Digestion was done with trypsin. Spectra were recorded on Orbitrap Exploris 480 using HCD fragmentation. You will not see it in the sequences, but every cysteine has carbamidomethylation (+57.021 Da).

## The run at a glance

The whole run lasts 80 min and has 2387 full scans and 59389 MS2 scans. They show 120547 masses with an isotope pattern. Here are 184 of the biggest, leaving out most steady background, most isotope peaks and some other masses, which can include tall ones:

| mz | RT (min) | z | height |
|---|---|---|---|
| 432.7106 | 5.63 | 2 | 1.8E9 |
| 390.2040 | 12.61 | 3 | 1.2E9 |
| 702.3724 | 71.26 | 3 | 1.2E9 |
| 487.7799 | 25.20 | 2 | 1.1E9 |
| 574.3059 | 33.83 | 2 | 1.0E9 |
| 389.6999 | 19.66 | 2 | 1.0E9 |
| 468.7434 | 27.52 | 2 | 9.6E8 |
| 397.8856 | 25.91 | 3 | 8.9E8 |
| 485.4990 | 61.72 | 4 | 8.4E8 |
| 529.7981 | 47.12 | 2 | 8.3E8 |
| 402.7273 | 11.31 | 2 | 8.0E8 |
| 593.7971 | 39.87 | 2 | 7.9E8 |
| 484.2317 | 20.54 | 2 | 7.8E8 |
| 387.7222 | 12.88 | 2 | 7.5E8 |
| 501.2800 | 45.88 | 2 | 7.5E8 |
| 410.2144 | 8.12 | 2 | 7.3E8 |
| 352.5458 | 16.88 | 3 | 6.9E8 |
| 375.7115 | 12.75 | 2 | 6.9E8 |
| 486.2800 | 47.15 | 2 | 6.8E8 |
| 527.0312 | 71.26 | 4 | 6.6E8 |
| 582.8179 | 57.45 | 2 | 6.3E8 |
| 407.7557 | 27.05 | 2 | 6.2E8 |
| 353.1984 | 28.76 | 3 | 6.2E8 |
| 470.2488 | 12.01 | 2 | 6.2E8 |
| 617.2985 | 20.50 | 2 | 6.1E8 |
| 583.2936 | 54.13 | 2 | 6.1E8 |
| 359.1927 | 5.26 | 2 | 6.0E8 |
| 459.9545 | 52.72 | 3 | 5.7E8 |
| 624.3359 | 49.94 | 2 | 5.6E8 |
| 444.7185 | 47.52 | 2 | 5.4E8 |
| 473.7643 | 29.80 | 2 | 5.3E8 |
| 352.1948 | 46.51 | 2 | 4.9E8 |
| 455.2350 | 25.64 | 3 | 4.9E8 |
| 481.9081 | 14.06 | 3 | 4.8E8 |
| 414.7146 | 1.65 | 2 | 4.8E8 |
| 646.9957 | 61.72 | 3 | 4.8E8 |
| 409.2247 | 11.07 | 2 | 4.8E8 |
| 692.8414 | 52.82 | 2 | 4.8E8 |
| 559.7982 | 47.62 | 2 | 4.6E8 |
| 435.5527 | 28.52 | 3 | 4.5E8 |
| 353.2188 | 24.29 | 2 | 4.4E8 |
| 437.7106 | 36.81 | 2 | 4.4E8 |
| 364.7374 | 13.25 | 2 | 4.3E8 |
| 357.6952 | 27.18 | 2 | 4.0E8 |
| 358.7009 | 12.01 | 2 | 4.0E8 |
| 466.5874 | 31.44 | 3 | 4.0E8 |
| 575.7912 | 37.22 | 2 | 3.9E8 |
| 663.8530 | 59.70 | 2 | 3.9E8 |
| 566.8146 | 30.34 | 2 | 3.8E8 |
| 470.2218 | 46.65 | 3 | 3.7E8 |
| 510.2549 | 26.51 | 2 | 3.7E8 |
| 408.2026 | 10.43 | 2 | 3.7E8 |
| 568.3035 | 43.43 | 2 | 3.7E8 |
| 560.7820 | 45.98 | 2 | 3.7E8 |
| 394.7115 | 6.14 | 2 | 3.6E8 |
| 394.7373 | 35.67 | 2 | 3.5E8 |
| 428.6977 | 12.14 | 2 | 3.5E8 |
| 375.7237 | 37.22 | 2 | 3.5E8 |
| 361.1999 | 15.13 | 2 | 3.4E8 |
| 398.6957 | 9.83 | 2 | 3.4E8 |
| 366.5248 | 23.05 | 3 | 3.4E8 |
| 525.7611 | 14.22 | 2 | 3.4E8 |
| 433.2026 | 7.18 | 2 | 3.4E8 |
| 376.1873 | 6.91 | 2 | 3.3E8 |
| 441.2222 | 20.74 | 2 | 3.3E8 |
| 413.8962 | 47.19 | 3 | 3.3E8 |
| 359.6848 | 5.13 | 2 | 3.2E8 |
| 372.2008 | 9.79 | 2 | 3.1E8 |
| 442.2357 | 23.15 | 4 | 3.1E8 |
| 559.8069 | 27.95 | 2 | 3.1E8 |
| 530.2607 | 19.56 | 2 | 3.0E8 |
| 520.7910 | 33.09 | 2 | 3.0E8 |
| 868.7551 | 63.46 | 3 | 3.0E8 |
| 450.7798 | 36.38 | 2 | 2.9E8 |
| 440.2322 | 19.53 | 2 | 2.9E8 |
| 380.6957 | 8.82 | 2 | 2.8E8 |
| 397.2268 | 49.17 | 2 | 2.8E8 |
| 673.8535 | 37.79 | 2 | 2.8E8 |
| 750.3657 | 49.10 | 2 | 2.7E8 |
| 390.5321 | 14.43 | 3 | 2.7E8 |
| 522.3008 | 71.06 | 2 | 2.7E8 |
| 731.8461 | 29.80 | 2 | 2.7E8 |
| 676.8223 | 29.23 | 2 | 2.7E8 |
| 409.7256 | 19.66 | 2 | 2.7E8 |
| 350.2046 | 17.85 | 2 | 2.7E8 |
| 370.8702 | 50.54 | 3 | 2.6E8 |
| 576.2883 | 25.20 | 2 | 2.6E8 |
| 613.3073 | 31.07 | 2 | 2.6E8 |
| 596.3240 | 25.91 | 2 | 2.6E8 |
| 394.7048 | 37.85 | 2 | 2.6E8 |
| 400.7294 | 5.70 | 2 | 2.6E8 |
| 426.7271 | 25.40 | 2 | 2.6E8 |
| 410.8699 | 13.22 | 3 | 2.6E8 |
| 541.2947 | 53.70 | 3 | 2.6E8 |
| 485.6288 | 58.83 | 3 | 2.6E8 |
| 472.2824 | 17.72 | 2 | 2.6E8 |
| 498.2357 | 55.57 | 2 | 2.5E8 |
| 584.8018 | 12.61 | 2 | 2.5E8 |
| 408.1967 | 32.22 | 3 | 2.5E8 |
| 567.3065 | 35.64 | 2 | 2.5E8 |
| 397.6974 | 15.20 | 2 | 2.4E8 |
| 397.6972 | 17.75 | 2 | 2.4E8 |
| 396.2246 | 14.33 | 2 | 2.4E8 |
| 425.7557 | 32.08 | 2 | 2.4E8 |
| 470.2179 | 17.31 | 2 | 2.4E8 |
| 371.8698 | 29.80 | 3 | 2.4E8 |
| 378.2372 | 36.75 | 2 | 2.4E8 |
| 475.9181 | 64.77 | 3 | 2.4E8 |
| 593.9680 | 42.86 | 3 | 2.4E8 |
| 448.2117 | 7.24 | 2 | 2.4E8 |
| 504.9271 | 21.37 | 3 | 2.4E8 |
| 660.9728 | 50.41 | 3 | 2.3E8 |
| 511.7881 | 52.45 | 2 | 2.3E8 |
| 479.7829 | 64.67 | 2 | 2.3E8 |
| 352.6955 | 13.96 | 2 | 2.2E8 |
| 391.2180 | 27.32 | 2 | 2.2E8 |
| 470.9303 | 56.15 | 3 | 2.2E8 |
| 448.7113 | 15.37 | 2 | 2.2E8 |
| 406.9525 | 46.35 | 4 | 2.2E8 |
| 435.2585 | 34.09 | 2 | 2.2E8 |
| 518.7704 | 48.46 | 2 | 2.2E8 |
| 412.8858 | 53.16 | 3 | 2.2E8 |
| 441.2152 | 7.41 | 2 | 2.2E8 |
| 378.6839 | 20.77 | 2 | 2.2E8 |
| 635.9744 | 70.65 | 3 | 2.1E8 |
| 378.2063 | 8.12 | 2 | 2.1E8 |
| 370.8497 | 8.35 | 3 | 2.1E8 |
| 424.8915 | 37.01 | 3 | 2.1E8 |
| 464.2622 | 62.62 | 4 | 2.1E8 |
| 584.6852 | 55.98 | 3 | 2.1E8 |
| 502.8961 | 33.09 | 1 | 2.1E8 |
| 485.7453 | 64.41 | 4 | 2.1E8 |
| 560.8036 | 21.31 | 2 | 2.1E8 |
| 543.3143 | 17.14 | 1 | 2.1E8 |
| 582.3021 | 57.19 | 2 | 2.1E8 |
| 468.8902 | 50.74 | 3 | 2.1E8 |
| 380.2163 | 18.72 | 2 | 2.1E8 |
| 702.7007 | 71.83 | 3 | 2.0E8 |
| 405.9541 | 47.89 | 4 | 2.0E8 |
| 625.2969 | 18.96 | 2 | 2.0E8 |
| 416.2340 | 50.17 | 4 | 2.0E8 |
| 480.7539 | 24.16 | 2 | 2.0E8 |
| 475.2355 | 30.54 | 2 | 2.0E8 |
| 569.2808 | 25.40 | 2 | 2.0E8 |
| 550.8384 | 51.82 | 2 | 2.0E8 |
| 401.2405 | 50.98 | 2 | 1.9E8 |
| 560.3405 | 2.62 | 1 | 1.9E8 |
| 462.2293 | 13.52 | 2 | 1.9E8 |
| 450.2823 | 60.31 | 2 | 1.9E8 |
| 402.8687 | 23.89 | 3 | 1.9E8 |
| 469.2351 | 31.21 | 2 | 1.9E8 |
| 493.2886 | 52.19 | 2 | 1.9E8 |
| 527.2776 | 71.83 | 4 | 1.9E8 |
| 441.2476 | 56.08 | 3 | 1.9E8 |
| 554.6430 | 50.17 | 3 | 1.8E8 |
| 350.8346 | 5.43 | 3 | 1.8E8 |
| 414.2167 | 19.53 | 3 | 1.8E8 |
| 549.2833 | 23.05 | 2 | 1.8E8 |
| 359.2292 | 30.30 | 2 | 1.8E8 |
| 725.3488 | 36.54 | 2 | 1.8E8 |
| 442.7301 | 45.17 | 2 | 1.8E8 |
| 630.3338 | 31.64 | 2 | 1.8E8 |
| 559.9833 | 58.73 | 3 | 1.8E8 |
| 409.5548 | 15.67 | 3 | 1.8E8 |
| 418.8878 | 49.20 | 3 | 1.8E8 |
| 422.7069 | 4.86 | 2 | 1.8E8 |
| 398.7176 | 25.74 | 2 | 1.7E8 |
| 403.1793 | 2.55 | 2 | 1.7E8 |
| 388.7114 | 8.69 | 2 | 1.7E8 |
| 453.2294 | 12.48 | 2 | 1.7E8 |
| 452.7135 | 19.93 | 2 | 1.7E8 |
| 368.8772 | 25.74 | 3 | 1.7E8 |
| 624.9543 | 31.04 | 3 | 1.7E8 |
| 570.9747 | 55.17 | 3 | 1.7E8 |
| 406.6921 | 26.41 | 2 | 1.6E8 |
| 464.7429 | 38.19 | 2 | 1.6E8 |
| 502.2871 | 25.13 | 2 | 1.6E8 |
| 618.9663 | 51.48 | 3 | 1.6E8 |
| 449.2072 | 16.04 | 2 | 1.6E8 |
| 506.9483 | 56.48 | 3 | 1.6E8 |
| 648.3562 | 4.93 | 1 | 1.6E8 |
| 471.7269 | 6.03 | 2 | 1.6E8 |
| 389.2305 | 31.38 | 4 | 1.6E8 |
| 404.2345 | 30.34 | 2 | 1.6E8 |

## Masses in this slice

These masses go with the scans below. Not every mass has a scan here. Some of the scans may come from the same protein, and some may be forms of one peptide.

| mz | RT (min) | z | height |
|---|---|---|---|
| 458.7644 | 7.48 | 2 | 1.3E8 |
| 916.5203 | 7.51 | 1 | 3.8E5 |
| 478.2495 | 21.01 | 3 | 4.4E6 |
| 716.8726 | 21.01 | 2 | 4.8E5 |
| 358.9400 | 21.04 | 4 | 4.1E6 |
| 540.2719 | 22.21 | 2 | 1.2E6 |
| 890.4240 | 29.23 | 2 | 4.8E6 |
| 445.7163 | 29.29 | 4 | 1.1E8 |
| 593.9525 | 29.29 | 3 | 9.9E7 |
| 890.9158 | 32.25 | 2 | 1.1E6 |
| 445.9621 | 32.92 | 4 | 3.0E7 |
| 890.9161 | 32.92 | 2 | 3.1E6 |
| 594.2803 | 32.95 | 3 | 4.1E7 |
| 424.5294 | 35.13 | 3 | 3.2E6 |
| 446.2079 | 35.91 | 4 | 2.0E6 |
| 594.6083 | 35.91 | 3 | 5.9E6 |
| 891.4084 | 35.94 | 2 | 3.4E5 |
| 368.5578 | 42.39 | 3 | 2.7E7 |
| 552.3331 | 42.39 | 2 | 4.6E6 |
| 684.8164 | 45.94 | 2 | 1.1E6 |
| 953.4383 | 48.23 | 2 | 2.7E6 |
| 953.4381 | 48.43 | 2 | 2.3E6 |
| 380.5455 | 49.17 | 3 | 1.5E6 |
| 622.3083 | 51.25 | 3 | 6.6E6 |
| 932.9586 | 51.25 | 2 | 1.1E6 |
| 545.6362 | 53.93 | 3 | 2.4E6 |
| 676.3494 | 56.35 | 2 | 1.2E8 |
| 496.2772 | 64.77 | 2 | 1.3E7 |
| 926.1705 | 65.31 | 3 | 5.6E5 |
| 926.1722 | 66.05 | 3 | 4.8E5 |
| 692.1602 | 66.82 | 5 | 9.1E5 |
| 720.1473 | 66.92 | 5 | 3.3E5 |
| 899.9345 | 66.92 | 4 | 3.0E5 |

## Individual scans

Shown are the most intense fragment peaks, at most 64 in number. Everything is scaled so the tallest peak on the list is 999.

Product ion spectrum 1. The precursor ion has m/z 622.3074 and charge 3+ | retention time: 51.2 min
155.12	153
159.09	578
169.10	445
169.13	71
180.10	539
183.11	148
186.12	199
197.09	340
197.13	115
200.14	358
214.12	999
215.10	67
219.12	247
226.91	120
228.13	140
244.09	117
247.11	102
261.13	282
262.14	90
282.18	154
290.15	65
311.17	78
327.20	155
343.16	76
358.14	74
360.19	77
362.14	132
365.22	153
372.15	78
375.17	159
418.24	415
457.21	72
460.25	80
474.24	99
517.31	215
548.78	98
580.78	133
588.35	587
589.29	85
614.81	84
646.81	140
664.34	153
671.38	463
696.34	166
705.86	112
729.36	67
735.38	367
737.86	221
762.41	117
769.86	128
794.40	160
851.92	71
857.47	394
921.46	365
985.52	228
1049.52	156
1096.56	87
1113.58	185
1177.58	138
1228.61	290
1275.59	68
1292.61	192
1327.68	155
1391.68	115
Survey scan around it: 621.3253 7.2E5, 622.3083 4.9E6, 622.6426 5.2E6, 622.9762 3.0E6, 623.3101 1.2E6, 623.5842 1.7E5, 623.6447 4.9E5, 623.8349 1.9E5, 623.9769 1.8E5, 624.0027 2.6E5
Interpretation: VNLM(ox)VDQQWM(ox)AVRDK, 99%
Interpreted peaks:
262.14 y2
418.24 y3
517.31 y4
588.35 y5
735.38 y6
921.46 y7
1049.52 y8
1177.58 y9
589.29 y9++
1292.61 y10
646.81 y10++
1391.68 y11
696.34 y11++
769.86 y12++
214.12 b2
327.20 b3
474.24 b4
671.38 y6-CH4SO
857.47 y7-CH4SO
985.52 y8-CH4SO
1113.58 y9-CH4SO
580.78 y9-NH3++
1228.61 y10-CH4SO
1275.59 y10-NH3
614.81 y10-CH4SO++
1327.68 y11-CH4SO
664.34 y11-CH4SO++
737.86 y12-CH4SO++
197.09 b2-NH3
457.21 b4-NH3
186.12 a2
200.14 int. NL-CO
215.10 int. VD
219.12 int. M(ox)V-CO
228.13 int. NL
244.09 int. DQ
247.11 int. M(ox)V
261.13 int. LM(ox)
343.16 int. VDQ
360.19 int. LM(ox)V
362.14 int. M(ox)VD
372.15 int. DQQ
375.17 int. NLM(ox)
159.09 immonium W

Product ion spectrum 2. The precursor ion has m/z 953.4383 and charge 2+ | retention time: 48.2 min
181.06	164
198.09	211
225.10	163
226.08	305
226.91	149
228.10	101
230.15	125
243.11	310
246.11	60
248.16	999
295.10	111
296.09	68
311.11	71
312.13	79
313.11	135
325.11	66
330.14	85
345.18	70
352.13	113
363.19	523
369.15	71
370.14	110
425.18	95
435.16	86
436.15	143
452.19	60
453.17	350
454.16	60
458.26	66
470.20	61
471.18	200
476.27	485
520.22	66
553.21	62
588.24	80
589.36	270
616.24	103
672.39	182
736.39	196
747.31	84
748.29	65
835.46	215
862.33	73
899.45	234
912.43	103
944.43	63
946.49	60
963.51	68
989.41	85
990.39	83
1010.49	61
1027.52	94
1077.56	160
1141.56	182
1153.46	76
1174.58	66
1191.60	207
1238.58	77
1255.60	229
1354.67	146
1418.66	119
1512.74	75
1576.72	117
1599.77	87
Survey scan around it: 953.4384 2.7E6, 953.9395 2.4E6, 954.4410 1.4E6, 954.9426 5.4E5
Interpretation: QNSGTYNNQYM(ox)ILDTK, 99%
Interpreted peaks:
248.16 y2
363.19 y3
476.27 y4
589.36 y5
736.39 y6
899.45 y7
1027.52 y8
1141.56 y9
1255.60 y10
1418.66 y11
1576.72 y13
243.11 b2
330.14 b3
230.15 y2-H2O
345.18 y3-H2O
458.26 y4-H2O
672.39 y6-CH4SO
835.46 y7-CH4SO
963.51 y8-CH4SO
1010.49 y8-NH3
1077.56 y9-CH4SO
1191.60 y10-CH4SO
1238.58 y10-NH3
1354.67 y11-CH4SO
1512.74 y13-CH4SO
1599.77 y14-CH4SO
225.10 b2-H2O
226.08 b2-NH3
312.13 b3-H2O
313.11 b3-NH3
369.15 b4-H2O
370.14 b4-NH3
470.20 b5-H2O
471.18 b5-NH3
747.31 b7-H2O
748.29 b7-NH3
862.33 b8-NH3
989.41 b9-H2O
990.39 b9-NH3
1153.46 b10-NH3
944.43 parent-H2O++
228.10 int. SGT-H2O
246.11 int. SGT
311.11 int. YM(ox)
520.22 int. YNNQ
553.21 int. NQYM(ox)

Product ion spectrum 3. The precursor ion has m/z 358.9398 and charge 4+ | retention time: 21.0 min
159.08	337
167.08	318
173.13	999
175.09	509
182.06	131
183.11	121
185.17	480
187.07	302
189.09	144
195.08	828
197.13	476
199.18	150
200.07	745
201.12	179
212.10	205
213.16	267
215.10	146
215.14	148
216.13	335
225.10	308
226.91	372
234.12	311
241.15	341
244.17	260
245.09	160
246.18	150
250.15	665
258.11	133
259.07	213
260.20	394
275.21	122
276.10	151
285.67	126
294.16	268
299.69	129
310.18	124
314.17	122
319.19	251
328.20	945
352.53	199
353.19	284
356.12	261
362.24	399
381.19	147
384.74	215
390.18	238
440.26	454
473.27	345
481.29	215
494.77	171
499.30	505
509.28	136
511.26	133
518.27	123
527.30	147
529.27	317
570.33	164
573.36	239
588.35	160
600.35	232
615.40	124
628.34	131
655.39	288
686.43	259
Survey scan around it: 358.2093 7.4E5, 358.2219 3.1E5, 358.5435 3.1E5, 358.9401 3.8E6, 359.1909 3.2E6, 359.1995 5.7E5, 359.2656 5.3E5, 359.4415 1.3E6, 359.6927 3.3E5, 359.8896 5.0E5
Interpretation: NFQM(ox)QLGVHSKK, 99%
Interpreted peaks:
275.21 y2
362.24 y3
499.30 y4
250.15 y4++
299.69 y5++
655.39 y6
328.20 y6++
384.74 y7++
390.18 b3
481.29 y4-H2O
241.15 y4-H2O++
319.19 y6-H2O++
440.26 y8-NH3++
245.09 b2-NH3
234.12 a2
294.16 int. GVH
353.19 int. HSK
381.19 int. GVHS

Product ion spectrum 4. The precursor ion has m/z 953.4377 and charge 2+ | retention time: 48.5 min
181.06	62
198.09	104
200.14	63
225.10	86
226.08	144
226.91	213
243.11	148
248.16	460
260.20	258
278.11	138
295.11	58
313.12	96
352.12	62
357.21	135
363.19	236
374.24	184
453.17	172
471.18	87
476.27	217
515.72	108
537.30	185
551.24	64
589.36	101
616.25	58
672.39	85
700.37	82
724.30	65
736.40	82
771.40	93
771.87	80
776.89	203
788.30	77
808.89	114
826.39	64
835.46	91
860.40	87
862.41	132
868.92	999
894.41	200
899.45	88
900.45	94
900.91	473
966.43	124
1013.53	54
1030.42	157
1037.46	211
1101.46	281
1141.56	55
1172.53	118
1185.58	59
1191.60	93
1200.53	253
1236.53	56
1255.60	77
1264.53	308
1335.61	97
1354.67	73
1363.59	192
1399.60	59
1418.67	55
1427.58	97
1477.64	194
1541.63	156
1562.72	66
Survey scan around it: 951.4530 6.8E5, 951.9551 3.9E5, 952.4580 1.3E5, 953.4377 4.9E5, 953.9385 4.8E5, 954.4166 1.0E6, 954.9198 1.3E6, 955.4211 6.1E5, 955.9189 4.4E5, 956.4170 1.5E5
Same precursor as scan 2 and at about the same time. Recurring here: that scan's y3, y4, y5, y6, y7, y9, y10 and y11.
Interpretation: QNSGTYNNQYM(ox)ILDTK, 99%
Interpreted peaks:
248.16 y2
363.19 y3
476.27 y4
589.36 y5
736.40 y6
899.45 y7
1141.56 y9
1255.60 y10
1418.67 y11
243.11 b2
672.39 y6-CH4SO
835.46 y7-CH4SO
1191.60 y10-CH4SO
1354.67 y11-CH4SO
225.10 b2-H2O
226.08 b2-NH3
313.12 b3-NH3
471.18 b5-NH3
900.45 y7 iso1

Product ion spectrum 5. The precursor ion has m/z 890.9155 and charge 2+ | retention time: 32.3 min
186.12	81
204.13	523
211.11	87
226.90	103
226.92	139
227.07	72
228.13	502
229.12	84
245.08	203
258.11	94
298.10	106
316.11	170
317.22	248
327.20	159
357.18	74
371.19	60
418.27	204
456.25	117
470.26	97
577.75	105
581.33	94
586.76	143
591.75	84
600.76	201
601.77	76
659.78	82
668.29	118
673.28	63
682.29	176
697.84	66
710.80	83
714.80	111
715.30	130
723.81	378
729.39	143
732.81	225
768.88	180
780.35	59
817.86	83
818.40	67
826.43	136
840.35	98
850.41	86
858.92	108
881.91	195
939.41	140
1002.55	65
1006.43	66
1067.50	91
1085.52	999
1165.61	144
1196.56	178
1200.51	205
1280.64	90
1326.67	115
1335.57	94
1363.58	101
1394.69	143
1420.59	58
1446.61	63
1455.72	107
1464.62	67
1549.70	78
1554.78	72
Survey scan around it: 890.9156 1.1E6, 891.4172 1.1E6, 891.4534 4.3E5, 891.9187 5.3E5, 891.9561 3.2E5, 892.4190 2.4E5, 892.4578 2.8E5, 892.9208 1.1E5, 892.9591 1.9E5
Interpretation: EDAANN(deam)YARGHYTIGK, 95%
Interpreted peaks:
204.13 y2
317.22 y3
418.27 y4
581.33 y5
1002.55 y9
1165.61 y10
1280.64 y11
1394.69 y12
697.84 y12++
768.88 y14++
245.08 b2
316.11 b3
1006.43 b9
1200.51 b11
600.76 b11++
1363.58 b12
682.29 b12++
1464.62 b13
732.81 b13++
817.86 b15++
186.12 y2-H2O
227.07 b2-H2O
298.10 b3-H2O
591.75 b11-H2O++
673.28 b12-H2O++
1446.61 b13-H2O
723.81 b13-H2O++
780.35 b14-H2O++
1335.57 a12
881.91 parent-H2O++
258.11 int. DAA

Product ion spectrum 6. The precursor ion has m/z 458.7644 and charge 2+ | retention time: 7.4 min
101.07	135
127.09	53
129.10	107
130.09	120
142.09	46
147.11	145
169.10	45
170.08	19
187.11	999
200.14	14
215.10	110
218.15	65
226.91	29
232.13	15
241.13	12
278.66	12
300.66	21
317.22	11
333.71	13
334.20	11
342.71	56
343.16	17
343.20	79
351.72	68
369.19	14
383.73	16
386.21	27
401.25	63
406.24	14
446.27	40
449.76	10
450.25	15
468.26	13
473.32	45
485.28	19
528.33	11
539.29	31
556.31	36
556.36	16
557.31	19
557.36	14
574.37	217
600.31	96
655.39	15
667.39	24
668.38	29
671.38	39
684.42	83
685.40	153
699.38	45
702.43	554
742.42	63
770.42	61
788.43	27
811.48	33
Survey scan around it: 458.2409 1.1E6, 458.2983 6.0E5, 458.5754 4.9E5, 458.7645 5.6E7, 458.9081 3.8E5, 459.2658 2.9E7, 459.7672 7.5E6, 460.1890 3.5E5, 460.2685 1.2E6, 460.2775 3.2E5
Interpretation: DVQTRVAK, 99%
Interpreted peaks:
147.11 y1
218.15 y2
317.22 y3
473.32 y4
574.37 y5
702.43 y6
351.72 y6++
401.25 y7++
215.10 b2
343.16 b3
600.31 b5
300.66 b5++
699.38 b6
770.42 b7
129.10 y1-H2O
130.09 y1-NH3
200.14 y2-H2O
556.36 y5-H2O
684.42 y6-H2O
685.40 y6-NH3
342.71 y6-H2O++
343.20 y6-NH3++
187.11 a2
671.38 a6
742.42 a7
449.76 parent-H2O++
450.25 parent-NH3++
386.21 int. QTR
485.28 int. VQTR
101.07 immonium Q

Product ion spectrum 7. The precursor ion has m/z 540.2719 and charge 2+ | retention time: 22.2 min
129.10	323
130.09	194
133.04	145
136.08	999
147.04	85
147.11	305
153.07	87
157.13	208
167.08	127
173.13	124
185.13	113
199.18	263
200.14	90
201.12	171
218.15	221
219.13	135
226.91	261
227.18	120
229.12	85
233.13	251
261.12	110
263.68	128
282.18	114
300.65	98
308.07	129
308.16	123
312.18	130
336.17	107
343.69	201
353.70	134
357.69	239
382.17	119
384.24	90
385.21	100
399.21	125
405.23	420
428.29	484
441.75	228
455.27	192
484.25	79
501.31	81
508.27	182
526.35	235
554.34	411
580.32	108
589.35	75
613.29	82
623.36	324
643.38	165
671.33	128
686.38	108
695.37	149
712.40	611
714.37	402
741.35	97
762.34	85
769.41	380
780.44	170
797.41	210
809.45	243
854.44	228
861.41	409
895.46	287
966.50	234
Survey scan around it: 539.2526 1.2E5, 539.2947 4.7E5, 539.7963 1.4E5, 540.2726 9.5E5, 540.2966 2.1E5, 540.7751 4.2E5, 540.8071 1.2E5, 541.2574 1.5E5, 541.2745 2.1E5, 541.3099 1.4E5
Interpretation: VQRAVCM(ox)LS, 99%
Interpreted peaks:
219.13 y2
384.24 b3
455.27 b4
554.34 b5
714.37 b6
357.69 b6++
861.41 b7
201.12 y2-H2O
797.41 b7-CH4SO
200.14 a2
526.35 a5
686.38 a6
508.27 parent-CH4SO++
133.04 immonium C(cam)

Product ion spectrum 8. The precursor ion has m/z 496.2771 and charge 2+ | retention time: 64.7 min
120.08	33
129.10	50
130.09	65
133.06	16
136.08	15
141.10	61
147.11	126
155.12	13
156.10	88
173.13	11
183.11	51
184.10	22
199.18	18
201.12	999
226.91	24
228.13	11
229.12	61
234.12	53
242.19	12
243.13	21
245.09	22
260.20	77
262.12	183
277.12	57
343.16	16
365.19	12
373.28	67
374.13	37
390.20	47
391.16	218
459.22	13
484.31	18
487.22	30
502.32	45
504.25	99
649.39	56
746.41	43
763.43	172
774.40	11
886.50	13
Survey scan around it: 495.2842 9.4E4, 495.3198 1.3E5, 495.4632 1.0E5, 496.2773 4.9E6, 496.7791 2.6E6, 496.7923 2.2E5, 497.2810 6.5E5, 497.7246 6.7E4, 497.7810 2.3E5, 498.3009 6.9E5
Interpretation: VENFELLK, 99%
Interpreted peaks:
147.11 y1
260.20 y2
373.28 y3
502.32 y4
649.39 y5
763.43 y6
229.12 b2
343.16 b3
129.10 y1-H2O
130.09 y1-NH3
242.19 y2-H2O
484.31 y4-H2O
746.41 y6-NH3
201.12 a2
234.12 int. NF-CO
243.13 int. EL
262.12 int. NF
277.12 int. FE
390.20 int. FEL
391.16 int. ENF
504.25 int. NFEL
120.08 immonium F

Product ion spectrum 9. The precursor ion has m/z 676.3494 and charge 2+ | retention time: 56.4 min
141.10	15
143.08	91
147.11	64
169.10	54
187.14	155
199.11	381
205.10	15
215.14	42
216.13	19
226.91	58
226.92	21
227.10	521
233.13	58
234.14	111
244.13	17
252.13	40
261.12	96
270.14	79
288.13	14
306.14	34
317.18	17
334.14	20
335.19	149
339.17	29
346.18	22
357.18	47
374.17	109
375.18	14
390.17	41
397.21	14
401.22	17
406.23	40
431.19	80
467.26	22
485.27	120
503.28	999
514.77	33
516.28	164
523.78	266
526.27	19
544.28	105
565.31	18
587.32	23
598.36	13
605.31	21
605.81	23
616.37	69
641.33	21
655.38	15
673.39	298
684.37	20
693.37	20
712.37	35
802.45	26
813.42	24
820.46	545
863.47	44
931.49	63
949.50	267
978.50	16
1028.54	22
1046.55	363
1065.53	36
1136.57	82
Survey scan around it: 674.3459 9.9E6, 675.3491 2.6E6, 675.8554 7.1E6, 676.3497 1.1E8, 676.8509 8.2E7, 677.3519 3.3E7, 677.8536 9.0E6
Interpretation: AAYPEFGLPATSK, 99%
Interpreted peaks:
147.11 y1
234.14 y2
335.19 y3
406.23 y4
503.28 y5
616.37 y6
673.39 y7
820.46 y8
949.50 y9
1046.55 y10
523.78 y10++
605.31 y11++
143.08 b2
306.14 b3
216.13 y2-H2O
317.18 y3-H2O
485.27 y5-H2O
598.36 y6-H2O
655.38 y7-H2O
802.45 y8-H2O
931.49 y9-H2O
1028.54 y10-H2O
514.77 y10-H2O++
288.13 b3-H2O
141.10 int. PA-CO
169.10 int. PA
199.11 int. PE-CO
205.10 int. FG
227.10 int. PE
233.13 int. YP-CO
252.13 int. PAT-H2O
261.12 int. YP
270.14 int. PAT
334.14 int. EFG
357.18 int. PATS
374.17 int. PEF
390.17 int. YPE
431.19 int. PEFG
544.28 int. PEFGL
641.33 int. PEFGLP
605.81 y11++ iso1

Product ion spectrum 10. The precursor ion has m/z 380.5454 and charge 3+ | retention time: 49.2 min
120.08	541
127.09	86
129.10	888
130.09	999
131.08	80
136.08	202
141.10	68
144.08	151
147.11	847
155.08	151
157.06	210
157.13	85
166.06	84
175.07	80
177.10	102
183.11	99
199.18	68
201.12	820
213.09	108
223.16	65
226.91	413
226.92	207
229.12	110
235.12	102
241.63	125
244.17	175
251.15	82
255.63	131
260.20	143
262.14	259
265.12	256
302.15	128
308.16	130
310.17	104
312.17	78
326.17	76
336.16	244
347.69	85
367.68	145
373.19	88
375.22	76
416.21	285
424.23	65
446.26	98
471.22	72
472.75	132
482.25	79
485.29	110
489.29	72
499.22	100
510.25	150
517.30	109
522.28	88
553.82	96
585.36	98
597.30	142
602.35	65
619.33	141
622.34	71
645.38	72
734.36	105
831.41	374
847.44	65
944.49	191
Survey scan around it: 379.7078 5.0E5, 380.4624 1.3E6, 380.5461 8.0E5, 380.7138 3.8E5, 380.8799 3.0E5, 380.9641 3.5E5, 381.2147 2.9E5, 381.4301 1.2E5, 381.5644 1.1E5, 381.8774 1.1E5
Interpretation: PGFAHLAALDK, 99%
Interpreted peaks:
147.11 y1
262.14 y2
375.22 y3
446.26 y4
517.30 y5
155.08 b2
302.15 b3
373.19 b4
510.25 b5
255.63 b5++
312.17 b6++
347.69 b7++
129.10 y1-H2O
130.09 y1-NH3
127.09 a2
482.25 a5
120.08 immonium F

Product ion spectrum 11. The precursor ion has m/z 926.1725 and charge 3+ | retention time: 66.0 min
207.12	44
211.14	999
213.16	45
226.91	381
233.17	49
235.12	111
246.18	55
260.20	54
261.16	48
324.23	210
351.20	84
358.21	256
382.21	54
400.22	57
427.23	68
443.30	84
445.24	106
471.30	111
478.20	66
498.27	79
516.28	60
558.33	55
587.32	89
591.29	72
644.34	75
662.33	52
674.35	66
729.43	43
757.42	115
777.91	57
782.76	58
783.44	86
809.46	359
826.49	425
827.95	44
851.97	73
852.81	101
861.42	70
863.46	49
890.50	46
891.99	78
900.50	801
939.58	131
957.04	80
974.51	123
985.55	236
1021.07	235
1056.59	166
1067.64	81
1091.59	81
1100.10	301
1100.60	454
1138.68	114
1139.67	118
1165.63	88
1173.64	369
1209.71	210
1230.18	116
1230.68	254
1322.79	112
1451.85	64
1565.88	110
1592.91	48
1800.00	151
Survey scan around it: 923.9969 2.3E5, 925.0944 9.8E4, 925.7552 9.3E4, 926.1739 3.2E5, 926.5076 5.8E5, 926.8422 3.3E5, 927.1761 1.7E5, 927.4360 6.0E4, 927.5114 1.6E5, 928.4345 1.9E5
Interpretation: IPIFSAAGLPHNEIAAQ(deam)ICRQAGLVK via the M+1 peak, 30%; IPIFSAAGLPHNEIAAQICRQ(deam)AGLVK via the M+1 peak, 20%
Interpreted peaks, taking the likeliest candidate:
246.18 y2
1173.64 y10
587.32 y10++
211.14 b2
324.23 b3
471.30 b4
558.33 b5
757.42 b8
674.35 b13++
443.30 a4
729.43 a8
358.21 int. PIF
445.24 int. PIFS
478.20 int. PHNE
516.28 int. PIFSA
591.29 int. PHNEI
662.33 int. PHNEIA

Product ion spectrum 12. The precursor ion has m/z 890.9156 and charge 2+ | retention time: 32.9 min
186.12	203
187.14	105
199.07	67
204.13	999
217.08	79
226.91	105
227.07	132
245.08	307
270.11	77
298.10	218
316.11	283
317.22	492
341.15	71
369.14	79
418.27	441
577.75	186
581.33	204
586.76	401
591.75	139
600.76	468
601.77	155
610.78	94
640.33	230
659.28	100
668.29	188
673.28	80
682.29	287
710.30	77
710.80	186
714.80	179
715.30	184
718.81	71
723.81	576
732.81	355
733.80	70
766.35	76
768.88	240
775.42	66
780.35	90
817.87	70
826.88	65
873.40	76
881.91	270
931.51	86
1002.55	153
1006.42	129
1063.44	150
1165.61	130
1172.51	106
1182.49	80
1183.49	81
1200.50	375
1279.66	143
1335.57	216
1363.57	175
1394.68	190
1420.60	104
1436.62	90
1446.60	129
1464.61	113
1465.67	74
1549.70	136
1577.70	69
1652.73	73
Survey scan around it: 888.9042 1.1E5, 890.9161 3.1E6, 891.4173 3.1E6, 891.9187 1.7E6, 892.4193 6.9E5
The same precursor as scan 5. A modification may sit on another residue here, which would move the fragments between the two sites. Recurring here: that scan's y2, y3, y4, y5, y9, y10, y12 and y14++.
Interpretation: EDAAN(deam)NYARGHYTIGK, 99%
Interpreted peaks:
204.13 y2
317.22 y3
418.27 y4
581.33 y5
931.51 y8
1002.55 y9
1165.61 y10
1279.66 y11
640.33 y11++
1394.68 y12
768.88 y14++
245.08 b2
316.11 b3
1006.42 b9
1063.44 b10
1200.50 b11
600.76 b11++
1363.57 b12
682.29 b12++
1464.61 b13
732.81 b13++
1577.70 b14
817.87 b15++
186.12 y2-H2O
227.07 b2-H2O
298.10 b3-H2O
369.14 b4-H2O
1182.49 b11-H2O
1183.49 b11-NH3
591.75 b11-H2O++
673.28 b12-H2O++
1446.60 b13-H2O
723.81 b13-H2O++
780.35 b14-H2O++
217.08 a2
1172.51 a11
1335.57 a12
1436.62 a13
1549.70 a14
881.91 parent-H2O++

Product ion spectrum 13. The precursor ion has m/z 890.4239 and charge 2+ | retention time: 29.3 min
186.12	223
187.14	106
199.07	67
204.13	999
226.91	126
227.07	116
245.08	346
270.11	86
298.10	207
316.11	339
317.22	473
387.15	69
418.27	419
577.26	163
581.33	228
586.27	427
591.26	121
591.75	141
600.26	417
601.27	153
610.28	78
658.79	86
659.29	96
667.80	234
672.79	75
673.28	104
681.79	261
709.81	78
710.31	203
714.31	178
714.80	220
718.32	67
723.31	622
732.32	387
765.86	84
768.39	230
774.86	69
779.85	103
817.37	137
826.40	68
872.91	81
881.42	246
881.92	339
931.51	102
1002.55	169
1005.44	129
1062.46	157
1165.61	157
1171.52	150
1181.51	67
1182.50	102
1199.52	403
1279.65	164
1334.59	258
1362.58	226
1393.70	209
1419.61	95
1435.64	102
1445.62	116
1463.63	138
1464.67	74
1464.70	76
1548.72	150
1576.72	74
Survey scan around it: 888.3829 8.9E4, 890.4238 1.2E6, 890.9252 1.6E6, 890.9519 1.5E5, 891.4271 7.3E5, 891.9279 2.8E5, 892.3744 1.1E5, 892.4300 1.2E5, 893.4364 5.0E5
Compared with scan 5, the neutral mass is about 0.98 Da lighter. The peaks in common include that scan's b2, b3, y2, y3, y4, y5, y9 and y10. Shifted by that mass, divided by the ion's charge: scan 5's b9 to 1005.44, b11 to 1199.52, b11++ to 600.26, b12 to 1362.58, b12++ to 681.79.
Interpretation: EDAANNYARGHYTIGK, 99%
Interpreted peaks:
204.13 y2
317.22 y3
418.27 y4
581.33 y5
931.51 y8
1002.55 y9
1165.61 y10
1279.65 y11
1393.70 y12
768.39 y14++
245.08 b2
316.11 b3
387.15 b4
1005.44 b9
1062.46 b10
1199.52 b11
600.26 b11++
1362.58 b12
681.79 b12++
1463.63 b13
732.32 b13++
1576.72 b14
817.37 b15++
186.12 y2-H2O
227.07 b2-H2O
298.10 b3-H2O
1181.51 b11-H2O
1182.50 b11-NH3
591.26 b11-H2O++
591.75 b11-NH3++
672.79 b12-H2O++
673.28 b12-NH3++
1445.62 b13-H2O
723.31 b13-H2O++
779.85 b14-H2O++
1171.52 a11
1334.59 a12
1435.64 a13
1548.72 a14
881.42 parent-H2O++
881.92 parent-NH3++

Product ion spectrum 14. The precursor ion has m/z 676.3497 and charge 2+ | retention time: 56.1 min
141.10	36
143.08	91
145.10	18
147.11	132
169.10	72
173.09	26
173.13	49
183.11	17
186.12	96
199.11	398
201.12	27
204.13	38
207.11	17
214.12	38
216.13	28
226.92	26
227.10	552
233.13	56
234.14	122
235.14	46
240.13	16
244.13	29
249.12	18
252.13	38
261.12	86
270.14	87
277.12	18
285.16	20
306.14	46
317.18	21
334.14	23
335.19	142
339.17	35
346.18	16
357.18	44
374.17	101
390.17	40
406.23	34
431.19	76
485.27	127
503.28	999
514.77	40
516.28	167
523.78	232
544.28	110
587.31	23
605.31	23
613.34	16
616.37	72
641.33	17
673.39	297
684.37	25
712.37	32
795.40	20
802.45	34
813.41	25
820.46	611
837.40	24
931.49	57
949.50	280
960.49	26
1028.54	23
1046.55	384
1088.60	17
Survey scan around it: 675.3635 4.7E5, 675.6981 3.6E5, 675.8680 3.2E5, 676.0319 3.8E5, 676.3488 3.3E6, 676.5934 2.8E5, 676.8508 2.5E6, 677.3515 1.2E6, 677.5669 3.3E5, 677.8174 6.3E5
Same precursor as scan 9 and at about the same time. Shared peaks include that scan's y5, y6, y7, y8, y9, y10, y10++ and y11++.
Interpretation: AAYPEFGLPATSK, 99%
Interpreted peaks:
147.11 y1
234.14 y2
335.19 y3
406.23 y4
503.28 y5
616.37 y6
673.39 y7
820.46 y8
949.50 y9
1046.55 y10
523.78 y10++
605.31 y11++
143.08 b2
306.14 b3
216.13 y2-H2O
317.18 y3-H2O
485.27 y5-H2O
802.45 y8-H2O
931.49 y9-H2O
1028.54 y10-H2O
514.77 y10-H2O++
141.10 int. PA-CO
145.10 int. AT-CO
169.10 int. PA
173.09 int. AT
199.11 int. PE-CO
227.10 int. PE
233.13 int. YP-CO
249.12 int. EF-CO
252.13 int. PAT-H2O
261.12 int. YP
270.14 int. PAT
277.12 int. EF
334.14 int. EFG
357.18 int. PATS
374.17 int. PEF
390.17 int. YPE
431.19 int. PEFG
544.28 int. PEFGL
641.33 int. PEFGLP

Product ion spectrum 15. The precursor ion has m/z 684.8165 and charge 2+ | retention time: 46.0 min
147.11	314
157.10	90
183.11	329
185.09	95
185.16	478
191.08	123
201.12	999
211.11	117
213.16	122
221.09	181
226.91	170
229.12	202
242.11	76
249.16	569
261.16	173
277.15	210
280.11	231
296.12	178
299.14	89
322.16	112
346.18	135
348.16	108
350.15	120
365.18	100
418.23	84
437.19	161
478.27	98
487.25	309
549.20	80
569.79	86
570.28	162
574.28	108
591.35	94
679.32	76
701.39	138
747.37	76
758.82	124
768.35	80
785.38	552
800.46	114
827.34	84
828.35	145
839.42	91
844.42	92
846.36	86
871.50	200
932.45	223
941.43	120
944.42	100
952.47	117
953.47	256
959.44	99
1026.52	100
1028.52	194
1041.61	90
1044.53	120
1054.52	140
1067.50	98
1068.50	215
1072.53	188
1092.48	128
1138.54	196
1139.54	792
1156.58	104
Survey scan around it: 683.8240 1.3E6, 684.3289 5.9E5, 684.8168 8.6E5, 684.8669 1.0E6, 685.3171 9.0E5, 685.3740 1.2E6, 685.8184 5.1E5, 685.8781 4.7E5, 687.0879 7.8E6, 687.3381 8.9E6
Interpretation: LYCFPNSPENK, 99%
Interpreted peaks:
147.11 y1
261.16 y2
487.25 y4
574.28 y5
785.38 y7
932.45 y8
1092.48 y9
277.15 b2
437.19 b3
768.35 y7-NH3
249.16 a2
299.14 int. PNS

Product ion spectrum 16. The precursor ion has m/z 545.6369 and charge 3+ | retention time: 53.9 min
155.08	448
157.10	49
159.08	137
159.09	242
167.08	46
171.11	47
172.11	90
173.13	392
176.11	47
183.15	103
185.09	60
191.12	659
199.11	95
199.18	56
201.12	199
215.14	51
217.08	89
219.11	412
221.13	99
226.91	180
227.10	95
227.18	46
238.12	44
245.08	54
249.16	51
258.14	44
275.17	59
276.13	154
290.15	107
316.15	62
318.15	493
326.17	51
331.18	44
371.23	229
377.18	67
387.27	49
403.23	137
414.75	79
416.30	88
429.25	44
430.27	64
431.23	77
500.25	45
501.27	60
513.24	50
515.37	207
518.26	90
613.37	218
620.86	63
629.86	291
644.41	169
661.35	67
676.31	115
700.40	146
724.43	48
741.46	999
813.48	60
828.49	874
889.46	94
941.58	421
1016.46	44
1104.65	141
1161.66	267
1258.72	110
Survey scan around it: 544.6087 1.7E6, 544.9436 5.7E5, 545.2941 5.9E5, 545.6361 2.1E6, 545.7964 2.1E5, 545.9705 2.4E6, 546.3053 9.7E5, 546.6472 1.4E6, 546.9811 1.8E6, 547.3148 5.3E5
Interpretation: FAGTPGYLSPEVLRK, 99%
Interpreted peaks:
416.30 y3
515.37 y4
644.41 y5
741.46 y6
371.23 y6++
828.49 y7
414.75 y7++
941.58 y8
1104.65 y9
1161.66 y10
1258.72 y11
629.86 y11++
219.11 b2
276.13 b3
377.18 b4
724.43 y6-NH3
620.86 y11-H2O++
513.24 b6-H2O
676.31 b7-H2O
191.12 a2
155.08 int. PG
157.10 int. SP-CO
159.08 int. GT
167.08 int. SP-H2O
171.11 int. TP-CO
173.13 int. LS-CO
185.09 int. SP
199.11 int. TP
201.12 int. LS
227.10 int. PE
318.15 int. PGY
326.17 int. PEV
431.23 int. PGYL
518.26 int. PGYLS

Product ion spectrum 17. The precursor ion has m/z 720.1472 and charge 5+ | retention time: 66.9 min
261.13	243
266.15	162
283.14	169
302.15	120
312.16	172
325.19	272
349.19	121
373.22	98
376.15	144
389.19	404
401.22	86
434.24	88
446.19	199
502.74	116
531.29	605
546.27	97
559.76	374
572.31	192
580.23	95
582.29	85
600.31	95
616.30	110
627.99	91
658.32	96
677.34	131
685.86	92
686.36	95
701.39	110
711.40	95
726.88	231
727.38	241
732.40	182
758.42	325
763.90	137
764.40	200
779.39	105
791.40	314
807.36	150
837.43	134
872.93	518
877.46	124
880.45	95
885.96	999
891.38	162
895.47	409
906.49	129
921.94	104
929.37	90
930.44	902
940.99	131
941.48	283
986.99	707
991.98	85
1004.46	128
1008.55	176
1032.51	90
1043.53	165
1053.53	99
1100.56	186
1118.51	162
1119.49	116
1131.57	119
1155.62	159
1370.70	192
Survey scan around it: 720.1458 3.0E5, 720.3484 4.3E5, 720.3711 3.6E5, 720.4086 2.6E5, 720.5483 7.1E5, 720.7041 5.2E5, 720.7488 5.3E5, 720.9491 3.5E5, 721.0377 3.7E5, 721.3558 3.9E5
Interpretation: ETYPDVPHCANINILDYEVCRAAHGGLPATSR, 90%
Interpreted peaks:
434.24 y4
531.29 y5
266.15 y5++
701.39 y7
758.42 y8
677.34 y13++
726.88 y14++
791.40 y15++
872.93 y16++
582.29 y16+++
930.44 y17++
986.99 y18++
658.32 y18+++
1043.53 y19++
1100.56 y20++
877.46 y9-H2O
921.94 y17-NH3++
376.15 b3-H2O
312.16 int. PDV
325.19 int. GGLP
546.27 int. PDVPH
580.23 int. PHCAN
727.38 y14++ iso1

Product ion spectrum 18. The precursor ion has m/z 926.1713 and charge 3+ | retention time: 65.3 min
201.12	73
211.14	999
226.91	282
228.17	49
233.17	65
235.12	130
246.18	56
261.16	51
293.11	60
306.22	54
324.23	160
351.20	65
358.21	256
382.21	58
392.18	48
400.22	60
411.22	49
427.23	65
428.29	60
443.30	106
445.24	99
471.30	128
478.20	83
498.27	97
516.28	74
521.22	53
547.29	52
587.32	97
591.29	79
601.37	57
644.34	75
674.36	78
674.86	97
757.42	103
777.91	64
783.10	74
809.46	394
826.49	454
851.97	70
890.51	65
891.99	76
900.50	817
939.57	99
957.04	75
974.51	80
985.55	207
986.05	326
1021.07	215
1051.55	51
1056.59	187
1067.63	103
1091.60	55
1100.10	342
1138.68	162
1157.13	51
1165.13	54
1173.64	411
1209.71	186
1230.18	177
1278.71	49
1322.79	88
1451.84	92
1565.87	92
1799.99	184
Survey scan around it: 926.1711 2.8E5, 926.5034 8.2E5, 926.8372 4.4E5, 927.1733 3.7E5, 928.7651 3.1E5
Interpretation: IPIFSAAGLPHNEIAAQ(deam)ICRQAGLVK via the M+1 peak, 30%; IPIFSAAGLPHNEIAAQICRQ(deam)AGLVK via the M+1 peak, 20%
Interpreted peaks, taking the likeliest candidate:
246.18 y2
1173.64 y10
587.32 y10++
211.14 b2
324.23 b3
471.30 b4
757.42 b8
674.36 b13++
228.17 y2-H2O
306.22 b3-H2O
443.30 a4
358.21 int. PIF
445.24 int. PIFS
478.20 int. PHNE
516.28 int. PIFSA
591.29 int. PHNEI
674.86 b13++ iso1

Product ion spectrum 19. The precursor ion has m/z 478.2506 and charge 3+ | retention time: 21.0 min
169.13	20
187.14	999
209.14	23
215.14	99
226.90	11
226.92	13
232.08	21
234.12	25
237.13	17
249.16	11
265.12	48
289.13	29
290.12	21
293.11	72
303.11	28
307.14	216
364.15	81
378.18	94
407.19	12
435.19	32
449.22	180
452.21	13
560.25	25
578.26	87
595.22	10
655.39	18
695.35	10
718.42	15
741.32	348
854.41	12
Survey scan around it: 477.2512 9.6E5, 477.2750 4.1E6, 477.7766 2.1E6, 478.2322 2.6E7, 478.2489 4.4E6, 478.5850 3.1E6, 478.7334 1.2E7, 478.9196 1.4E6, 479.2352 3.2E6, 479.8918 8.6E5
Interpretation: NFQM(ox)QLGVHSKK, 60%
Interpreted peaks:
655.39 y6
234.12 a2

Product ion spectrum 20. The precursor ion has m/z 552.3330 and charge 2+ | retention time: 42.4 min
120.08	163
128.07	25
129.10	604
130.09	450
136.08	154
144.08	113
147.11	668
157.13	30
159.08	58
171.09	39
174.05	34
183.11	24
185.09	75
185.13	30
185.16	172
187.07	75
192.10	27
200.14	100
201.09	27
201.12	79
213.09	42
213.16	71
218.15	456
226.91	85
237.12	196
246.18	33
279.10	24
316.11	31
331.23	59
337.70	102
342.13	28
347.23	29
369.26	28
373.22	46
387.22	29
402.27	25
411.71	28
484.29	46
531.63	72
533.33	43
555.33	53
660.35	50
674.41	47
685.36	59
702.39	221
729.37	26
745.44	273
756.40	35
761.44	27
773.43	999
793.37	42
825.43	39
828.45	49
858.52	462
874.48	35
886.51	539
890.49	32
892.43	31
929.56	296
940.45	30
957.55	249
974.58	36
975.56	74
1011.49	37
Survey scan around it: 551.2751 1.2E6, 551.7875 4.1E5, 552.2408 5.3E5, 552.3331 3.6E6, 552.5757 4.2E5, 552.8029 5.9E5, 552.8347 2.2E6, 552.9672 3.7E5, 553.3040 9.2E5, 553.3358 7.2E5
Interpretation: LVRDAFALAK, 99%
Interpreted peaks:
147.11 y1
218.15 y2
331.23 y3
402.27 y4
213.16 b2
369.26 b3
484.29 b4
555.33 b5
702.39 b6
773.43 b7
387.22 b7++
886.51 b8
957.55 b9
129.10 y1-H2O
130.09 y1-NH3
200.14 y2-H2O
201.12 y2-NH3
874.48 y8-NH3
685.36 b6-NH3
756.40 b7-NH3
185.16 a2
745.44 a7
858.52 a8
929.56 a9
157.13 int. AL-CO
159.08 int. DA-CO
185.13 int. AL
187.07 int. DA
120.08 immonium F

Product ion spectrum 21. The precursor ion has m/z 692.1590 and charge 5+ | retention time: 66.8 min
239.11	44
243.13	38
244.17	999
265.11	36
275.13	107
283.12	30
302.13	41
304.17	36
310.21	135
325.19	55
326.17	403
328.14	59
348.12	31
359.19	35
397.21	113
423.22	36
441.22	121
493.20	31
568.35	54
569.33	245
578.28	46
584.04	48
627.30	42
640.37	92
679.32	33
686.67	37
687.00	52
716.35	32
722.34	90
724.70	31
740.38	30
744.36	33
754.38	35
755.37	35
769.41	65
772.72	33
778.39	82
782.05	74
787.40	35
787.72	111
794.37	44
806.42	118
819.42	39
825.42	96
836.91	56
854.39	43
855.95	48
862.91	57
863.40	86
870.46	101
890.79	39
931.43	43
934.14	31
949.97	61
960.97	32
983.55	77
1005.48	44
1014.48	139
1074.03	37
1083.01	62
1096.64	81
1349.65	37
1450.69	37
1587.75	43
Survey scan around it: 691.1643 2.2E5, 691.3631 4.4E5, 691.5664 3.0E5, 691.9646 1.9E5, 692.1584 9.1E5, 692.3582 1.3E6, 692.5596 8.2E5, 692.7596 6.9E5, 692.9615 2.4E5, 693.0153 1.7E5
Interpretation: IW(kyn)HHTFYNELRVAPEEHPTLLTEAPLNPK, 40%
Interpreted peaks:
244.17 y2
568.35 y5
304.17 b2
441.22 b3
578.28 b4
423.22 b3-H2O
1005.48 b16-NH3++
302.13 int. TEA
325.19 int. PLN
397.21 int. VAPE
493.20 int. PEEH

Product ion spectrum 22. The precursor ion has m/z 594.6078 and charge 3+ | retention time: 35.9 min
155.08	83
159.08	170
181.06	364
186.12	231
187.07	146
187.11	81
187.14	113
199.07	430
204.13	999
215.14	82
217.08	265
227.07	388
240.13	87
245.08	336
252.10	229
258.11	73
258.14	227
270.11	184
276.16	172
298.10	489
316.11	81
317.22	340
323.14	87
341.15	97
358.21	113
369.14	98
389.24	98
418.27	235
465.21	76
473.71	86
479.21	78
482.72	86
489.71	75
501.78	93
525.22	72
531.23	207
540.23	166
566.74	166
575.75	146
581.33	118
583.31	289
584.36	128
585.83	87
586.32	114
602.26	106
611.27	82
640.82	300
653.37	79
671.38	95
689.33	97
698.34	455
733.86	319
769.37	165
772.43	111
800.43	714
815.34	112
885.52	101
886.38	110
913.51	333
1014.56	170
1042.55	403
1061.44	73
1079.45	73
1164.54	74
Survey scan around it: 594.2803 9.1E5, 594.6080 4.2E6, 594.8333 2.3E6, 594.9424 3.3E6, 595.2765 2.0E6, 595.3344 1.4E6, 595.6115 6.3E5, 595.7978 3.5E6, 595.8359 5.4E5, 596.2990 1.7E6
Compared with scan 12, the neutral mass is about 0.98 Da heavier. Shared peaks include scan 12's b2, b3, y2, y3, y4 and y5. Shifted by that mass, divided by the ion's charge: that scan's y11++ to 640.82, y14++ to 769.37.
Interpretation: EDAAN(deam)N(deam)YARGHYTIGK, 99%
Interpreted peaks:
204.13 y2
317.22 y3
418.27 y4
581.33 y5
501.78 y9++
583.31 y10++
640.82 y11++
698.34 y12++
733.86 y13++
769.37 y14++
245.08 b2
316.11 b3
186.12 y2-H2O
187.11 y2-NH3
689.33 y12-H2O++
227.07 b2-H2O
298.10 b3-H2O
369.14 b4-H2O
217.08 a2
159.08 int. DA-CO
187.07 int. DA
187.14 int. TI-CO
215.14 int. TI
258.11 int. DAA

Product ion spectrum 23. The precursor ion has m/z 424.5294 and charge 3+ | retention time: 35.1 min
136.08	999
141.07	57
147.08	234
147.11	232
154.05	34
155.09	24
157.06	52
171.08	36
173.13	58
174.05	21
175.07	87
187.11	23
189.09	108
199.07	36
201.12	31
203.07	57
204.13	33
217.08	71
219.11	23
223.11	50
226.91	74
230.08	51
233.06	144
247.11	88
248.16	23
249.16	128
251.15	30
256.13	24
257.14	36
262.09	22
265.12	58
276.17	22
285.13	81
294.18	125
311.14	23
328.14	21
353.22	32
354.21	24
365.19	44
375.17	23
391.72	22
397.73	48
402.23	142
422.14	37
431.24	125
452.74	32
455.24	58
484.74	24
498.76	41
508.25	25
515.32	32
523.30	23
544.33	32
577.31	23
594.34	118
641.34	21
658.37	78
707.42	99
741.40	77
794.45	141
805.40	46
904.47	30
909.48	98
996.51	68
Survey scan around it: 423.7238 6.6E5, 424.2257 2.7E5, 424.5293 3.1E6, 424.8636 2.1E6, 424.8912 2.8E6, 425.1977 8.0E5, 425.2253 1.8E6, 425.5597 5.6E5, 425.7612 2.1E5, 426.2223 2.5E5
Interpretation: STDYM(ox)NLHFK, 99%
Interpreted peaks:
147.11 y1
294.18 y2
431.24 y3
544.33 y4
658.37 y5
805.40 y6
484.74 y7++
189.09 b2
276.17 y2-H2O
641.34 y5-NH3
741.40 y6-CH4SO
904.47 y7-CH4SO
452.74 y7-CH4SO++
171.08 b2-H2O
365.19 int. NLH
136.08 immonium Y

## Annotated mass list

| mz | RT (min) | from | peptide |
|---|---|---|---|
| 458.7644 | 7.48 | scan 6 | DVQTRVAK |
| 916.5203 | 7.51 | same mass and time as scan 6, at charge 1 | DVQTRVAK |
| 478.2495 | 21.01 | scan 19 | NFQM(ox)QLGVHSKK (uncertain) |
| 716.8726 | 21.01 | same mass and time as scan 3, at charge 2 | NFQM(ox)QLGVHSKK |
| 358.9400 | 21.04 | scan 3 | NFQM(ox)QLGVHSKK |
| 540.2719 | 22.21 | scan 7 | VQRAVCM(ox)LS |
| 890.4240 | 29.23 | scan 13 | EDAANNYARGHYTIGK |
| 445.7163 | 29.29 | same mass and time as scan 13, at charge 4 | EDAANNYARGHYTIGK |
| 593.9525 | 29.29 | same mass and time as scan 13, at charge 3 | EDAANNYARGHYTIGK |
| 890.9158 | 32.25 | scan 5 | EDAANN(deam)YARGHYTIGK |
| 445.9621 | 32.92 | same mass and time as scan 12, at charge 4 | EDAAN(deam)NYARGHYTIGK |
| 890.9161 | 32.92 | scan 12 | EDAAN(deam)NYARGHYTIGK |
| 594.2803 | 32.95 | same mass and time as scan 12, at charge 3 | EDAAN(deam)NYARGHYTIGK |
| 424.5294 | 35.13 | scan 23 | STDYM(ox)NLHFK |
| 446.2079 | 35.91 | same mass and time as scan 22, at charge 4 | EDAAN(deam)N(deam)YARGHYTIGK |
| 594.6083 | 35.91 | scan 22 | EDAAN(deam)N(deam)YARGHYTIGK |
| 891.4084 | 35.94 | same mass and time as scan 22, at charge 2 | EDAAN(deam)N(deam)YARGHYTIGK |
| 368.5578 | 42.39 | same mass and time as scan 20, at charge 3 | LVRDAFALAK |
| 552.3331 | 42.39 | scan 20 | LVRDAFALAK |
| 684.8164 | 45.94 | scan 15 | LYCFPNSPENK |
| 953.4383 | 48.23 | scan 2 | QNSGTYNNQYM(ox)ILDTK |
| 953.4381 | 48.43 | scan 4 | QNSGTYNNQYM(ox)ILDTK |
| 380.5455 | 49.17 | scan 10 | PGFAHLAALDK |
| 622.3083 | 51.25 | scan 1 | VNLM(ox)VDQQWM(ox)AVRDK |
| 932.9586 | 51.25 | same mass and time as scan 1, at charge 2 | VNLM(ox)VDQQWM(ox)AVRDK |
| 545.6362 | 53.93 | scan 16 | FAGTPGYLSPEVLRK |
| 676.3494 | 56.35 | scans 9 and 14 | AAYPEFGLPATSK |
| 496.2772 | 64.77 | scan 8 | VENFELLK |
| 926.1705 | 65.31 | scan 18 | IPIFSAAGLPHNEIAAQ(deam)ICRQAGLVK via the M+1 peak (only a guess) |
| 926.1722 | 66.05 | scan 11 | IPIFSAAGLPHNEIAAQ(deam)ICRQAGLVK via the M+1 peak (only a guess) |
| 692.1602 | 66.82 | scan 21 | IW(kyn)HHTFYNELRVAPEEHPTLLTEAPLNPK (only a guess) |
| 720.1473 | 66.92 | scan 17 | ETYPDVPHCANINILDYEVCRAAHGGLPATSR |
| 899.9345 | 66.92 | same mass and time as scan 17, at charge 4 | ETYPDVPHCANINILDYEVCRAAHGGLPATSR |